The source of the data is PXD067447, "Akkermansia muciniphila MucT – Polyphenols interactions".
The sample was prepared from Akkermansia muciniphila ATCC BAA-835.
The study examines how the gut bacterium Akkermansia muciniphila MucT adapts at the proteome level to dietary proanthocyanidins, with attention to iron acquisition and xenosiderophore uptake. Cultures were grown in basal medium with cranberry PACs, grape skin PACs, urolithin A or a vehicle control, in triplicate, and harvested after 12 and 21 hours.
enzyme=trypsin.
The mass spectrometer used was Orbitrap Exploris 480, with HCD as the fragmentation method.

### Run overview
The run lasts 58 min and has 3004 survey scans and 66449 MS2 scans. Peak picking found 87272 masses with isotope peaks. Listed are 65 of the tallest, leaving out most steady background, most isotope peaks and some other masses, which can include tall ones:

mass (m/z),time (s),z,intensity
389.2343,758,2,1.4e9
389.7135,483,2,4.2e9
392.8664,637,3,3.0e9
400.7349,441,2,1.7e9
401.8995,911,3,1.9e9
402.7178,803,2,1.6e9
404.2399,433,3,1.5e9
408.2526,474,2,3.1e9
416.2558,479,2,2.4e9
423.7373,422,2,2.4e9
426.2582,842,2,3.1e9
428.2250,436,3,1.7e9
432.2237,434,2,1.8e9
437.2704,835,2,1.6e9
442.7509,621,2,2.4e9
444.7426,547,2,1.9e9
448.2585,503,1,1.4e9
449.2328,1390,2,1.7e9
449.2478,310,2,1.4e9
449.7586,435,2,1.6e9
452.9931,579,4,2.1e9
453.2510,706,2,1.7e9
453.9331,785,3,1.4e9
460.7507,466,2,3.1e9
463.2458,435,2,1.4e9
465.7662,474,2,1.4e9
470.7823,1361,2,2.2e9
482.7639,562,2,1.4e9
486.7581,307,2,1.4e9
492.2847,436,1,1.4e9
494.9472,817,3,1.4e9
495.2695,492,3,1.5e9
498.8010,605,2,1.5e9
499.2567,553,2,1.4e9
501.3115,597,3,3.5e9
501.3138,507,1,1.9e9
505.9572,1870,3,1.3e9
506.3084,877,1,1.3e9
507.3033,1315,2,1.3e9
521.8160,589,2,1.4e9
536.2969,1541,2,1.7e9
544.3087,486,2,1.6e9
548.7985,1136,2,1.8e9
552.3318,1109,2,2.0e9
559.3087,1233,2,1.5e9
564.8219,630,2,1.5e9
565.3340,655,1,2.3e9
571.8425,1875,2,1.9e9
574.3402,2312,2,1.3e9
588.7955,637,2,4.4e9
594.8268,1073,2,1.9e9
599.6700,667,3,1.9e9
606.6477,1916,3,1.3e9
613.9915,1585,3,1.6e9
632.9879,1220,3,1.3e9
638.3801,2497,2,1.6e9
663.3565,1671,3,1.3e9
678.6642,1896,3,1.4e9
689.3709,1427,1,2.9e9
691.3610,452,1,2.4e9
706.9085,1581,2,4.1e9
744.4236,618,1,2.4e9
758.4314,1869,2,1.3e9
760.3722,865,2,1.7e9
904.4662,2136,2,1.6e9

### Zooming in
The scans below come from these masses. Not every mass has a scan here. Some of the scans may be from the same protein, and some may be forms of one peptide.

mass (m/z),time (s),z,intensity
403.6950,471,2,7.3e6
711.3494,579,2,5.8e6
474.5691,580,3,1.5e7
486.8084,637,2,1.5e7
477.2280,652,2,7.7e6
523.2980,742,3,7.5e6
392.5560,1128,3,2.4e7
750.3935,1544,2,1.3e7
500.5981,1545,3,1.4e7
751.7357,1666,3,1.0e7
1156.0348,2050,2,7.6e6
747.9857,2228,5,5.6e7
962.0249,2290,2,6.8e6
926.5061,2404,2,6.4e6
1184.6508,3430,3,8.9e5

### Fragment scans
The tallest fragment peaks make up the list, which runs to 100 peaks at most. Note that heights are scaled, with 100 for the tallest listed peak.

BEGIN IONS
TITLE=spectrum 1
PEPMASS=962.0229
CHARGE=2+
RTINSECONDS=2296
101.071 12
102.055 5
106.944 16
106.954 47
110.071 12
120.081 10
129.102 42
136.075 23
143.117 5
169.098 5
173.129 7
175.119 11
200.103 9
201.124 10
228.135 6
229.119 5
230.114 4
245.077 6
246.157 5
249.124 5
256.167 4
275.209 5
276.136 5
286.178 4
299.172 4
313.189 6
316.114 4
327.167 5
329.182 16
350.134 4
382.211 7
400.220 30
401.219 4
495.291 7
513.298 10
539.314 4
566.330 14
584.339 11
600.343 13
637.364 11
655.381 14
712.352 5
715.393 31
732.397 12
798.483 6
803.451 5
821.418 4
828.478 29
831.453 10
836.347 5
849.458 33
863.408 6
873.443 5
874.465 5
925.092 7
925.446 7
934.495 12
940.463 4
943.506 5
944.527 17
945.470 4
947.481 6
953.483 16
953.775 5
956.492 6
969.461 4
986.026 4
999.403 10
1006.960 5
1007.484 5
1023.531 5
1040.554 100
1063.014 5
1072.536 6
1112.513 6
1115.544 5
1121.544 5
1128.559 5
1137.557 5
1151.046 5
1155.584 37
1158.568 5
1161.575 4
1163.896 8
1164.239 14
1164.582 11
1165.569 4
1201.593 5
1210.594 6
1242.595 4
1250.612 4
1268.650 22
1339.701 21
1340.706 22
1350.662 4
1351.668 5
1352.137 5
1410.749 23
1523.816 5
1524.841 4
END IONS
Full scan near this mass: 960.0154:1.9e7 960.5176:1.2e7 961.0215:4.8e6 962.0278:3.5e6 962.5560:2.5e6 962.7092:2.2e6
Best match: TVQALAALDPDIPVC(pam)VAR, probability 70%
Peak assignments: 101.07 imm. Q; 173.13 a2; 175.12 y1; 200.10 internal QA; 201.12 b2; 228.14 internal VQ; 229.12 internal LD; 246.16 y2; 256.17 internal ALA; 299.17 internal VQA; 313.19 internal QAL; 329.18 b3; 382.21 b4-H2O; 400.22 b4; 495.29 b5-H2O; 513.30 b5; 566.33 b6-H2O; 584.34 b6; 637.36 b7-H2O; 655.38 b7; 715.39 y6; 828.48 y7; 943.51 y8; 1023.53 y9-NH3; 1040.55 y9; 1137.56 y10-H2O; 1155.58 y10; 1268.65 y11; 1339.70 y12; 1340.71 y12 iso1; 1410.75 y13; 1523.82 y14

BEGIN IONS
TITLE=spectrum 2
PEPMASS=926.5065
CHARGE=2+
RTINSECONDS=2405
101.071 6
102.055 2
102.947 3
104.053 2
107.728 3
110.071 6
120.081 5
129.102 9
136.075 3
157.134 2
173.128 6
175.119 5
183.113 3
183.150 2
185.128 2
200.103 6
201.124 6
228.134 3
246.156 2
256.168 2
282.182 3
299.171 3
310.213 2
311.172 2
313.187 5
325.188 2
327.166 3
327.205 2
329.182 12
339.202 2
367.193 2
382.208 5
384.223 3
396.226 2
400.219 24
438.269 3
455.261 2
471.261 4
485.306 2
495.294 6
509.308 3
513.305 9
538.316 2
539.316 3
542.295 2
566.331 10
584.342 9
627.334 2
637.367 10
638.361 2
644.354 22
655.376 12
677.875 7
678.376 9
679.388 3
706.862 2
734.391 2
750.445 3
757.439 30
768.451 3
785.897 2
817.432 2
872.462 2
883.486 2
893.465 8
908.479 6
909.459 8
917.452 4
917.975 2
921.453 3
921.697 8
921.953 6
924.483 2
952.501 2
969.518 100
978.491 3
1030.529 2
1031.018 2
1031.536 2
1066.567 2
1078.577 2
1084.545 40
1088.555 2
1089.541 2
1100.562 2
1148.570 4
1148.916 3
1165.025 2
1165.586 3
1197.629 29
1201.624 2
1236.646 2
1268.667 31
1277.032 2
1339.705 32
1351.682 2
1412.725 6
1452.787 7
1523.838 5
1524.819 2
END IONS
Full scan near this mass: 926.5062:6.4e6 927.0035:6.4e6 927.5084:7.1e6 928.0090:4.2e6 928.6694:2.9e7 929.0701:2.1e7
Best match: TVQALAALDPDIPVCVAR, probability 99%
Peak assignments: 101.07 imm. Q; 157.13 internal AL-CO; 173.13 a2; 175.12 y1; 183.11 b2-H2O; 185.13 internal AL; 200.10 internal QA; 201.12 b2; 228.13 internal VQ; 246.16 y2; 256.17 internal ALA; 299.17 internal VQA; 310.21 internal IPV; 311.17 b3-H2O; 313.19 internal QAL; 327.21 internal ALAA; 329.18 b3; 382.21 b4-H2O; 384.22 internal QALA; 400.22 b4; 485.31 a5; 495.29 b5-H2O; 513.31 b5; 566.33 b6-H2O; 584.34 b6; 627.33 y6-NH3; 637.37 b7-H2O; 644.35 y6; 655.38 b7; 750.45 b8-H2O; 757.44 y7; 817.43 y16-H2O 2+; 872.46 y8; 883.49 b9; 969.52 y9; 1084.55 y10; 1197.63 y11; 1268.67 y12; 1339.71 y13; 1452.79 y14; 1523.84 y15

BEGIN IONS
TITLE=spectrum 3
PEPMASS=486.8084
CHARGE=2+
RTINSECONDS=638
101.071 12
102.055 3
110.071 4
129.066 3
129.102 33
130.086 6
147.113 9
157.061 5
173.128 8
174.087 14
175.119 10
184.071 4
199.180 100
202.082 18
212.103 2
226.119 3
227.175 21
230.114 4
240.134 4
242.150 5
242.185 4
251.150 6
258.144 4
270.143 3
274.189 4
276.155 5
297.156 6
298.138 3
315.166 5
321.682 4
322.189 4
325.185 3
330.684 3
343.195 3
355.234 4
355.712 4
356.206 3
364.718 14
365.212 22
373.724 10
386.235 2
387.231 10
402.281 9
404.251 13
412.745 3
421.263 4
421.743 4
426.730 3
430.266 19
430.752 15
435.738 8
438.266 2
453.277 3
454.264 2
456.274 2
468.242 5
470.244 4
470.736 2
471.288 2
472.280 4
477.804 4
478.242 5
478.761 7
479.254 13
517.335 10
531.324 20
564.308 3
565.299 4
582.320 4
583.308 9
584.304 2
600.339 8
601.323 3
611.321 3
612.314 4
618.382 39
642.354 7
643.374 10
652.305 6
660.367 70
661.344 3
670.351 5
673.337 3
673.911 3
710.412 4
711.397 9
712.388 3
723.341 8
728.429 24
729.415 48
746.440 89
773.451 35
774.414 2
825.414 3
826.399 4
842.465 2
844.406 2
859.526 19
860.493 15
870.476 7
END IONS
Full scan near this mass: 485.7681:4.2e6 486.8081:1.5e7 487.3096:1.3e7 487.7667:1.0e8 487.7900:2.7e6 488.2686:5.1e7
Best match: LIQTLKEK, probability 99%
Peak assignments: 101.07 imm. Q; 102.06 imm. E; 129.10 y1-H2O; 130.09 y1-NH3; 147.11 y1; 199.18 a2; 212.10 internal QT-H2O; 227.18 b2; 230.11 internal QT; 242.15 internal IQ; 242.19 internal LK; 258.14 y2-H2O; 276.16 y2; 325.19 internal IQT-H2O; 343.20 internal IQT; 355.23 b3; 364.72 y6-H2O 2+; 365.21 y6-NH3 2+; 373.72 y6 2+; 386.24 y3-H2O; 404.25 y3; 421.26 y7-H2O 2+; 430.27 y7 2+; 438.27 b4-H2O; 472.28 internal TLKE; 477.80 prec-H2O 2+; 517.34 y4; 618.38 y5; 728.43 y6-H2O; 729.42 y6-NH3; 746.44 y6; 859.53 y7

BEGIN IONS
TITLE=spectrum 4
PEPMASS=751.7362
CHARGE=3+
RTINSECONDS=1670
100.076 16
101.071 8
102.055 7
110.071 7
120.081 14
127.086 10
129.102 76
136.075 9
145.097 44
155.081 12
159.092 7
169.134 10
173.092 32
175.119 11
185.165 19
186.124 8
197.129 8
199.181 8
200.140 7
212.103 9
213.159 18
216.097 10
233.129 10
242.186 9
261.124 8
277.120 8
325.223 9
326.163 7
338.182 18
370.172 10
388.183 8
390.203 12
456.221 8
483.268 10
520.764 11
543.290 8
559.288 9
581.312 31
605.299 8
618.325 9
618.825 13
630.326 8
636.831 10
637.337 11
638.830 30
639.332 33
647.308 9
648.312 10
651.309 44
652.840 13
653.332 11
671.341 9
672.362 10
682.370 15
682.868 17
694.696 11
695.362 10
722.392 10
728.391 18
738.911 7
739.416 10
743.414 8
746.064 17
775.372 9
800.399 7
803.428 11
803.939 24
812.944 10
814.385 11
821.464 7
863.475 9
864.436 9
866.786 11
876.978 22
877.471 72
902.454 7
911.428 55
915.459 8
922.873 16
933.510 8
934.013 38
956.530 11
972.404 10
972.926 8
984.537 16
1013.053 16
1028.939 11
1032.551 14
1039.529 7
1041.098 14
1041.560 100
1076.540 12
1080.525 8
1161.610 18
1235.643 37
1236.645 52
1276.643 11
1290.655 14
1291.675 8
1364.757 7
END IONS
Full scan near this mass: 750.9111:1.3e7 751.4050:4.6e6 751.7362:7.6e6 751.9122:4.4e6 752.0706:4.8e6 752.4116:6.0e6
Best match: ATGGTLFEIKPVKPYPSEYR, probability 99%
Peak assignments: 102.06 imm. E; 120.08 imm. F; 136.08 imm. Y; 145.10 a2; 155.08 b2-H2O; 173.09 b2; 175.12 y1; 212.10 b3-H2O; 216.10 internal TGG; 325.22 internal KPV; 326.16 y5 2+; 338.18 y2; 370.17 b5-H2O; 388.18 b5; 390.20 internal LFE; 456.22 y7 2+; 618.33 y10 2+; 618.83 y10 2+ iso1; 630.33 b7-H2O; 651.31 y5; 682.37 y11 2+; 682.87 y11 2+ iso1; 738.91 y12 2+; 739.42 y12 2+ iso1; 746.06 prec-NH3 3+; 803.43 y13 2+; 814.39 y6; 876.98 y14 2+; 911.43 y7; 933.51 y15 2+; 1032.55 y18-NH3 2+; 1039.53 y8; 1235.64 y10; 1236.65 y10 iso1

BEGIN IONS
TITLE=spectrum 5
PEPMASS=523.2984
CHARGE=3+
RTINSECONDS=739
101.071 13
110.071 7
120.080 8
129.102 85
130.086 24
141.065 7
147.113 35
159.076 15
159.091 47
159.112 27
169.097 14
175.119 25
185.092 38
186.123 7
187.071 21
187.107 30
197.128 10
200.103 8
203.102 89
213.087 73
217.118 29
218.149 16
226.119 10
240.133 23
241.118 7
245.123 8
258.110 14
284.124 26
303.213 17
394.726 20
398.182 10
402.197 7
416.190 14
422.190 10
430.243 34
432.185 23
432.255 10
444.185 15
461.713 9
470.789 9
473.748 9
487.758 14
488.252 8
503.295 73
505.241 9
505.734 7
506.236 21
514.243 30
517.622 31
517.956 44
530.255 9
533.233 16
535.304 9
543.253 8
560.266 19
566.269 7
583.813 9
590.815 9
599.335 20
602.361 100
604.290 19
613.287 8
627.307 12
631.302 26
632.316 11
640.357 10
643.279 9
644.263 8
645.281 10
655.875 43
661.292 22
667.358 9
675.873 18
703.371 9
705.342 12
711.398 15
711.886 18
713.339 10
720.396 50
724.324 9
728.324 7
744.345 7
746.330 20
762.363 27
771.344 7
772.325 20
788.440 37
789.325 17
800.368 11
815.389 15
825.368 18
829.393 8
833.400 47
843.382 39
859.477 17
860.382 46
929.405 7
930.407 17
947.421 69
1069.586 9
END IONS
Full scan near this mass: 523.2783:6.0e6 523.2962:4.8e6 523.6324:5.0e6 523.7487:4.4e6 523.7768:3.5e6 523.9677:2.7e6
Best match: KEIQEGVRPELAAK, probability 99%
Peak assignments: 101.07 imm. Q; 129.10 y1-H2O; 130.09 y1-NH3; 147.11 y1; 218.15 y2; 240.13 b2-H2O; 241.12 b2-NH3; 470.79 y9 2+; 517.62 prec-NH3 3+; 517.96 prec-NH3 3+ iso1; 535.30 y10 2+; 583.81 b10 2+; 590.82 y11-NH3 2+; 599.34 y11 2+; 640.36 b11 2+; 655.88 y12 2+; 667.36 b12-NH3 2+; 675.87 b12 2+; 711.40 b13 2+; 711.89 y13-NH3 2+; 720.40 y13 2+; 1069.59 y10
Probable second peptide in the scan: VSAQQTHFE [z=2] - 187.11 b2; 432.19 y3; 533.23 y4; 661.29 y5; 947.42 y8

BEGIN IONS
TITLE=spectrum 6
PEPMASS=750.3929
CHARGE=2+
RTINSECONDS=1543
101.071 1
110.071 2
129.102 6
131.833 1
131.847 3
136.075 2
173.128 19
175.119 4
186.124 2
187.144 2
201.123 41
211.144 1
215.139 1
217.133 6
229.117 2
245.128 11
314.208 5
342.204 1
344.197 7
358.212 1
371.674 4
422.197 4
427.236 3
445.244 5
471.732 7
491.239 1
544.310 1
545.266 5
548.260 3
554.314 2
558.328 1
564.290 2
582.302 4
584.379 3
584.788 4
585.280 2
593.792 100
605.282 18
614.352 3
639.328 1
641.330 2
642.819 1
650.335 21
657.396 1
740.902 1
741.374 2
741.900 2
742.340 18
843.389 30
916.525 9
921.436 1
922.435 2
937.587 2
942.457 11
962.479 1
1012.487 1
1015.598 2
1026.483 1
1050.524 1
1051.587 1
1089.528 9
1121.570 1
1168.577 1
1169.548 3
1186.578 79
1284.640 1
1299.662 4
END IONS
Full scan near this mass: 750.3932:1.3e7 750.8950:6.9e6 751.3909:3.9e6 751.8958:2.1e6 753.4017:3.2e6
Best match: TVIPFVTHGGGGMAR, probability 99%
Peak assignments: 110.07 imm. H; 173.13 a2; 175.12 y1; 201.12 b2; 211.14 internal IP; 217.13 internal PF-CO; 245.13 internal PF; 314.21 b3; 344.20 internal PFV; 358.21 internal IPF; 371.67 y8 2+; 422.20 y9 2+; 445.24 internal PFVT; 471.73 y10 2+; 491.24 y5; 545.27 y11 2+; 548.26 y6; 558.33 b5; 582.30 internal PFVTH; 584.79 y12-H2O 2+; 585.28 y12-NH3 2+; 593.79 y12 2+; 605.28 y7; 639.33 internal PFVTHG; 641.33 y13-H2O 2+; 650.34 y13 2+; 657.40 b6; 742.34 y8; 843.39 y9; 942.46 y10; 1089.53 y11; 1168.58 y12-H2O; 1169.55 y12-NH3; 1186.58 y12; 1299.66 y13

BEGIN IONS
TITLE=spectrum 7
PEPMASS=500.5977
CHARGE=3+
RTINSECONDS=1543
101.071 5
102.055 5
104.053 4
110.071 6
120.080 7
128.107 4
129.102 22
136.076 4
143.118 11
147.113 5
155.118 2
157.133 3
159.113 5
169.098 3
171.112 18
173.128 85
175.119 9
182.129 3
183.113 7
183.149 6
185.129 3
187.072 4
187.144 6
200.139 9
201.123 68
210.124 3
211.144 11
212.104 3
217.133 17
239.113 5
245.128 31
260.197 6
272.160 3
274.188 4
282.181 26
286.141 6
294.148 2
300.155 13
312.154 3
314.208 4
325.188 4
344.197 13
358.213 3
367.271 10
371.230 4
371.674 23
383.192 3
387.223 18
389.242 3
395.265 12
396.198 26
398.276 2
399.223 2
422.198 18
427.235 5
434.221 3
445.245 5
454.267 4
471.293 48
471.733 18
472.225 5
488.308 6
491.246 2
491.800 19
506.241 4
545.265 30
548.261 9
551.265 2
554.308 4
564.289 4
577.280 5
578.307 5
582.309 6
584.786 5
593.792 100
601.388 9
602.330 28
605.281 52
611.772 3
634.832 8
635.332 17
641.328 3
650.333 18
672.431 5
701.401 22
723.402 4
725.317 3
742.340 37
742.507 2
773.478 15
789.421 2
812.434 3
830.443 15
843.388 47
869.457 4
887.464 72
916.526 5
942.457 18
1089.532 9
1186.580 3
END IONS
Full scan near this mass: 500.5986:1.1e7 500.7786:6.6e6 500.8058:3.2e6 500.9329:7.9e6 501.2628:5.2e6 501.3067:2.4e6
The same neutral mass as scan 6, at another charge and at about the same time. The peaks in common include that scan's y9 2+, y10, y10 2+, y11, y11 2+, y12, y12 2+ and y13 2+.
Best match: TVIPFVTHGGGGMAR, probability 99%
Peak assignments: 104.05 imm. M; 110.07 imm. H; 120.08 imm. F; 173.13 a2; 175.12 y1; 183.11 b2-H2O; 183.15 internal IP-CO; 201.12 b2; 211.14 internal IP; 217.13 internal PF-CO; 239.11 internal TH; 245.13 internal PF; 314.21 b3; 344.20 internal PFV; 358.21 internal IPF; 371.67 y8 2+; 396.20 y12 3+; 422.20 y9 2+; 434.22 y4; 445.25 internal PFVT; 471.73 y10 2+; 545.27 y11 2+; 548.26 y6; 584.79 y12-H2O 2+; 593.79 y12 2+; 605.28 y7; 641.33 y13-H2O 2+; 650.33 y13 2+; 725.32 y8-NH3; 742.34 y8; 843.39 y9; 942.46 y10; 1089.53 y11; 1186.58 y12
Probable second peptide in the scan: QVTALVELK [z=2] - 147.11 y1; 260.20 y2; 389.24 y3; 488.31 y4; 601.39 y5; 672.43 y6; 773.48 y7

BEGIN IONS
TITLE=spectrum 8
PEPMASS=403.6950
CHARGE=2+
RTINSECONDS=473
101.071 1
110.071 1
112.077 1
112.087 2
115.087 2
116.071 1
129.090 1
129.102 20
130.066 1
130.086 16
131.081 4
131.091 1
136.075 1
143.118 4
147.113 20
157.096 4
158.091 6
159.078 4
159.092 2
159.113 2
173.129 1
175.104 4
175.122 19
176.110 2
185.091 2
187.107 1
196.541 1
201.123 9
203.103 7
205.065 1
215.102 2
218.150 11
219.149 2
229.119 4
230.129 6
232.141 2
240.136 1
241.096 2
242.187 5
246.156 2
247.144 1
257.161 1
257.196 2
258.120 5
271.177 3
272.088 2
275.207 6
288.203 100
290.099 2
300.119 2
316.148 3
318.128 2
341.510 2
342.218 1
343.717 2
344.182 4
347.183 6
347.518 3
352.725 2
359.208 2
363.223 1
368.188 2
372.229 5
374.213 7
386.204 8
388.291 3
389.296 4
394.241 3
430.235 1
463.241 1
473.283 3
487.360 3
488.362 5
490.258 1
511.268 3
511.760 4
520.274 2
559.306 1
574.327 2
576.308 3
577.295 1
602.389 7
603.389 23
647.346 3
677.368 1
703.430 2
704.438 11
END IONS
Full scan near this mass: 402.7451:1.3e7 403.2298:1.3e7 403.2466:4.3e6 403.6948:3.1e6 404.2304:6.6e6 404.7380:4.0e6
Best match: ECTVQAR, probability 80%
Peak assignments: 101.07 imm. Q; 112.09 imm. R-NH3; 158.09 y1-NH3; 175.12 y1; 205.07 a2; 246.16 y2; 374.21 y3; 473.28 y4; 574.33 y5
Probable second peptide in the scan: TTDVLKK [z=2] - 147.11 y1; 203.10 b2; 275.21 y2; 318.13 b3; 388.29 y3; 487.36 y4; 602.39 y5; 703.43 y6

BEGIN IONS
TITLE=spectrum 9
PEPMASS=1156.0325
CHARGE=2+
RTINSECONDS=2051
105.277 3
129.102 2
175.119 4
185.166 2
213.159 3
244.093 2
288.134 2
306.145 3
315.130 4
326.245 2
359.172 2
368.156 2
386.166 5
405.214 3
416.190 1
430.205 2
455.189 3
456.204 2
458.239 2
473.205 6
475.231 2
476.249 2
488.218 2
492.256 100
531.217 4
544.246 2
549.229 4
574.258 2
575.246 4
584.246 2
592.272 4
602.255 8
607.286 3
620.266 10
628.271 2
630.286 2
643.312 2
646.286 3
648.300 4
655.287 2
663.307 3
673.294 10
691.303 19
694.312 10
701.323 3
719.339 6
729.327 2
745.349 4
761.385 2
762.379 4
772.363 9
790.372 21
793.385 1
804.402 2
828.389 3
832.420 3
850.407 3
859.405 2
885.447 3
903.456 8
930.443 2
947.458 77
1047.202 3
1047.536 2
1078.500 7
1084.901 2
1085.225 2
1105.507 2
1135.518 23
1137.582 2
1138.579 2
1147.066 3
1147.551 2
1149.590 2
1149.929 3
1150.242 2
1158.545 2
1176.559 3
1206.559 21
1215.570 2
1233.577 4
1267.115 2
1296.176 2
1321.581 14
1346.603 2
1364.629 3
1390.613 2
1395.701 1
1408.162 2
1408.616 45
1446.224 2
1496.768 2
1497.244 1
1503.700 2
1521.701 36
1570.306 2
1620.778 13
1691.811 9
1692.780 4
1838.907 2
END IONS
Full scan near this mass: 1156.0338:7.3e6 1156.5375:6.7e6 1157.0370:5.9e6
Best match: AAGGESFAVISDAGMPGVSDPGYR, probability 99%
Peak assignments: 175.12 y1; 185.17 internal VI-CO; 213.16 internal VI; 244.09 internal GGE; 288.13 internal SFA-H2O; 306.15 internal SFA; 315.13 internal AGGE; 368.16 b5-H2O; 386.17 b5; 405.21 internal SFAV; 455.19 b6-H2O; 473.21 b6; 475.23 y4-NH3; 492.26 y4; 592.27 a7; 602.26 b7-H2O; 607.29 y5; 620.27 b7; 663.31 a8; 673.29 b8-H2O; 691.30 b8; 694.31 y6; 762.38 a9; 772.36 b9-H2O; 790.37 b9; 793.39 y7; 850.41 y8; 885.45 b10-H2O; 903.46 b10; 930.44 y9-NH3; 947.46 y9; 1078.50 y10; 1105.51 b12; 1135.52 y11; 1158.55 b13-H2O; 1176.56 b13; 1206.56 y12; 1215.57 b14-H2O; 1233.58 b14; 1321.58 y13; 1346.60 b15-H2O; 1364.63 b15; 1390.61 y14-H2O; 1408.62 y14; 1503.70 y15-H2O; 1521.70 y15; 1620.78 y16; 1691.81 y17

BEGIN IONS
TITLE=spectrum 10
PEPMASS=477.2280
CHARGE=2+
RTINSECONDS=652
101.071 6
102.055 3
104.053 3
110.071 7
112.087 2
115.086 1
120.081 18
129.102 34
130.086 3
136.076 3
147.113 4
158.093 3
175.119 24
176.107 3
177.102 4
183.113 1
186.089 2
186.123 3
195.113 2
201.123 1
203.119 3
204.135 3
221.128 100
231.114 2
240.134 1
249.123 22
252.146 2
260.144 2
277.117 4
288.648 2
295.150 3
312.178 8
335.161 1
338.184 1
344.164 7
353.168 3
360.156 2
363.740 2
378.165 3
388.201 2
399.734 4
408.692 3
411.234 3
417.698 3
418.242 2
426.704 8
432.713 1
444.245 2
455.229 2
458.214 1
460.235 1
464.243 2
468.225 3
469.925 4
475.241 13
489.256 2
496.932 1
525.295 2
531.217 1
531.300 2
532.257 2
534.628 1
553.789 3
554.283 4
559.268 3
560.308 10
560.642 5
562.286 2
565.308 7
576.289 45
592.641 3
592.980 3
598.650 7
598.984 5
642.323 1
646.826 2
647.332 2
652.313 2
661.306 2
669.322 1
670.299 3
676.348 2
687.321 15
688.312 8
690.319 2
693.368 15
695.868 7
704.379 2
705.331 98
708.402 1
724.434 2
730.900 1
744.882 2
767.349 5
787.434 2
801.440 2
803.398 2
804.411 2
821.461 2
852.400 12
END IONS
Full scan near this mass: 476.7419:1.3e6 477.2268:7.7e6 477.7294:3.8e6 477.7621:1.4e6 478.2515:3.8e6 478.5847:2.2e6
Best match: TFETYHR, probability 99%
Peak assignments: 102.06 imm. E; 110.07 imm. H; 112.09 imm. R-NH3; 120.08 imm. F; 136.08 imm. Y; 158.09 y1-NH3; 175.12 y1; 221.13 a2; 231.11 b2-H2O; 249.12 b2; 277.12 internal FE; 288.65 y4 2+; 295.15 y2-NH3; 312.18 y2; 344.16 y5-H2O 2+; 353.17 y5 2+; 360.16 b3-H2O; 378.17 b3; 417.70 y6-H2O 2+; 426.70 y6 2+; 458.21 y3-NH3; 468.23 prec-H2O 2+; 475.24 y3; 531.22 internal ETYH; 576.29 y4; 687.32 y5-H2O; 705.33 y5; 852.40 y6

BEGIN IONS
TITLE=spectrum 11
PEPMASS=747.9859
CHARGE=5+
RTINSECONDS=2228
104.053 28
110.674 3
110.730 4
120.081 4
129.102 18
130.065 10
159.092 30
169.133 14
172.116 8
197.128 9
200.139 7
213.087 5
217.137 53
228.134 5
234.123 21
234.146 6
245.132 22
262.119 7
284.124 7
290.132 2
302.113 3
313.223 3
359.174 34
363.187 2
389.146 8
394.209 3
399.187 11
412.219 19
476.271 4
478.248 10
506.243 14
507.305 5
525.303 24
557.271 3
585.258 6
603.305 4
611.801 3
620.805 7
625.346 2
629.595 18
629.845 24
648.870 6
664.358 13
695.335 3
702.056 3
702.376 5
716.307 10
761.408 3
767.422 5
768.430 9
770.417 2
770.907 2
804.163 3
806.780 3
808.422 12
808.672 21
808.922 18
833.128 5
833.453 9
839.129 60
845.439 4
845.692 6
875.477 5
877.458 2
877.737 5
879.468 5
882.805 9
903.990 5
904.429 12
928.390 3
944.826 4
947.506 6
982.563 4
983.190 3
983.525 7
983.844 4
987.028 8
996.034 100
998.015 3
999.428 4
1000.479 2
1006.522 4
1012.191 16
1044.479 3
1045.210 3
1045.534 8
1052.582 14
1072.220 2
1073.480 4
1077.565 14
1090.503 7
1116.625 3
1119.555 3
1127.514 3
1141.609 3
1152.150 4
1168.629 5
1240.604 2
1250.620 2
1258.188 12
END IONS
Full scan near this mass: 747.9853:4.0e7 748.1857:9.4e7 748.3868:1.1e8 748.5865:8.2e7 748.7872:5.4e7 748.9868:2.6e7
Best match: no reliable match

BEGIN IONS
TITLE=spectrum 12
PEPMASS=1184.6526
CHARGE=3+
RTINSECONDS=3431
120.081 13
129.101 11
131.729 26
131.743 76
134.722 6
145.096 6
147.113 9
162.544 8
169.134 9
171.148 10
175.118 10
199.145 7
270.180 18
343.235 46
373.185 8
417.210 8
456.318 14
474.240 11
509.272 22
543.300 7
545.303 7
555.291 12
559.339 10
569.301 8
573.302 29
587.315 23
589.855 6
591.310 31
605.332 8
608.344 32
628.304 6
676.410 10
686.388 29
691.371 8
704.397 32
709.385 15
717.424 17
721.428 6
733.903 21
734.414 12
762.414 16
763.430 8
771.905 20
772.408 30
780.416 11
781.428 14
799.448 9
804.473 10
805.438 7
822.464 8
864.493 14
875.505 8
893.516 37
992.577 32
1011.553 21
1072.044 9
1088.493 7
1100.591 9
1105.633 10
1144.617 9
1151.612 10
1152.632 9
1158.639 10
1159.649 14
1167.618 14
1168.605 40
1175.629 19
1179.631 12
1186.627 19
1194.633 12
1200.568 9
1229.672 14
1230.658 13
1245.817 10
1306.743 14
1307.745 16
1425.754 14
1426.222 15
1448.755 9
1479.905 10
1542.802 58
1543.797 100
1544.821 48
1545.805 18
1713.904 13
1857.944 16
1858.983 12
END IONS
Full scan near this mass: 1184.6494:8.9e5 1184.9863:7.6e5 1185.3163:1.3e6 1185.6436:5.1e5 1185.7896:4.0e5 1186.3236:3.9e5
Best match: GVSFTVLPGPSAVVTALVGSGLPTDAFFFGGFLPVK, probability 90%
Peak assignments: 120.08 imm. F; 129.10 a2; 147.11 y1; 270.18 internal AVV; 343.24 y3; 373.19 b4-H2O; 456.32 y4; 474.24 b5-H2O; 509.27 internal PGPSAV; 573.30 b6-H2O; 591.31 b6; 686.39 b7-H2O; 704.40 b7; 717.42 y7; 771.91 y14 2+; 772.41 y14 2+ iso1; 864.49 y8; 1011.55 y9; 1158.64 y10; 1159.65 y10 iso1; 1229.67 y11; 1542.80 y14; 1543.80 y14 iso1

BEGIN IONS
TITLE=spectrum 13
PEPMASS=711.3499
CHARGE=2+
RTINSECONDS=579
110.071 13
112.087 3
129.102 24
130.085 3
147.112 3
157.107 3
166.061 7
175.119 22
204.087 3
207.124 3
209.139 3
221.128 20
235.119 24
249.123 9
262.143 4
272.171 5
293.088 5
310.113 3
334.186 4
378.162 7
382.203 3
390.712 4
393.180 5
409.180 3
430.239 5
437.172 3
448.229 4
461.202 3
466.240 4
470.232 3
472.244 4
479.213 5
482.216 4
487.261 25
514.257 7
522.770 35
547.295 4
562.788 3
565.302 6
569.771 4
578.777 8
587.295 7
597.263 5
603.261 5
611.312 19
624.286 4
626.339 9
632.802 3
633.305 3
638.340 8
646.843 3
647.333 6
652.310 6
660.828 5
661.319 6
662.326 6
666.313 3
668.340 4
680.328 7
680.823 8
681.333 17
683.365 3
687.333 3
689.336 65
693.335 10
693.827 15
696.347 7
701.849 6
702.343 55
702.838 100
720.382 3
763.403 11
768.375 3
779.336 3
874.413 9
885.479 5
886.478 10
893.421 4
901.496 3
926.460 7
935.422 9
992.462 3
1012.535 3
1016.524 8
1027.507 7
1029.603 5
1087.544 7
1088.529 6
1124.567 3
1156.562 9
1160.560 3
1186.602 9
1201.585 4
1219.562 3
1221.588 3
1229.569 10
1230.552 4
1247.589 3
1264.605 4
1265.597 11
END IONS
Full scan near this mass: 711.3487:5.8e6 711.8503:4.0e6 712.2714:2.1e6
Against scan 10, the neutral mass is about 468.24 Da heavier. Shared peaks include that scan's b2, b3 and y1. Shifted by that mass, divided by the ion's charge: scan 10's y4 2+ to 522.77 (y9 2+ here), y5 2+ to 587.30 (y10 2+ here), y6 2+ to 660.83 (y11 2+ here).
Best match: TFETYHRGPASR, probability 99%
Peak assignments: 110.07 imm. H; 112.09 imm. R-NH3; 157.11 y1-H2O; 175.12 y1; 221.13 a2; 249.12 b2; 378.16 b3; 382.20 y7-NH3 2+; 390.71 y7 2+; 430.24 y4; 461.20 b4-H2O; 470.23 y5-NH3; 472.24 y8 2+; 479.21 b4; 487.26 y5; 514.26 y9-NH3 2+; 522.77 y9 2+; 578.78 y10-NH3 2+; 587.30 y10 2+; 624.29 b11 2+; 626.34 y6-NH3; 652.31 y11-NH3 2+; 660.83 y11 2+; 702.34 prec-H2O 2+; 702.84 prec-NH3 2+; 763.40 y7-NH3; 779.34 b6; 926.46 y8-NH3; 935.42 b7; 992.46 b8; 1027.51 y9-NH3; 1156.56 y10-NH3; 1160.56 b10; 1229.57 b11-H2O; 1230.55 b11-NH3; 1247.59 b11

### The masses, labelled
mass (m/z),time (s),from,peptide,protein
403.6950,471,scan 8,ECTVQAR (uncertain),"Flavodoxin-like domain-containing protein (B2UN11), if the peptide is right"
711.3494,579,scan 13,TFETYHRGPASR,rsmI
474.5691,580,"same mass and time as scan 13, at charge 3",TFETYHRGPASR,rsmI
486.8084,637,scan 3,LIQTLKEK,rsmI
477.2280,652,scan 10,TFETYHR,rsmI
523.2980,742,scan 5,KEIQEGVRPELAAK,Flavodoxin-like domain-containing protein (B2UN11)
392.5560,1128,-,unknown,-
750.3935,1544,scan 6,TVIPFVTHGGGGMAR,Flavodoxin-like domain-containing protein (B2UN11)
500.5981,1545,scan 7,TVIPFVTHGGGGMAR,Flavodoxin-like domain-containing protein (B2UN11)
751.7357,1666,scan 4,ATGGTLFEIKPVKPYPSEYR,Flavodoxin-like domain-containing protein (B2UN11)
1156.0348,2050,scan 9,AAGGESFAVISDAGMPGVSDPGYR,rsmI
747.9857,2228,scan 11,unknown,-
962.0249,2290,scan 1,TVQALAALDPDIPVC(pam)VAR (uncertain),"rsmI, if the peptide is right"
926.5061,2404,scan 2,TVQALAALDPDIPVCVAR,rsmI
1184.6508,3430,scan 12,GVSFTVLPGPSAVVTALVGSGLPTDAFFFGGFLPVK,rsmI

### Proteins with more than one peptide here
- Scans 2, 3, 9, 10, 12 and 13: 6 peptides of Ribosomal RNA small subunit methyltransferase I (rsmI, B2UPG8). These scans cover residues 75-142, 172-189 and 194-205 of its 233 residues. Scan 1 may belong here too.
- Scans 4, 5, 6 and 7: 3 peptides of Flavodoxin-like domain-containing protein (Amuc_1804, B2UN11). These scans cover residues 42-61, 69-82 and 120-134 of its 178 residues. Scan 8 may belong here too.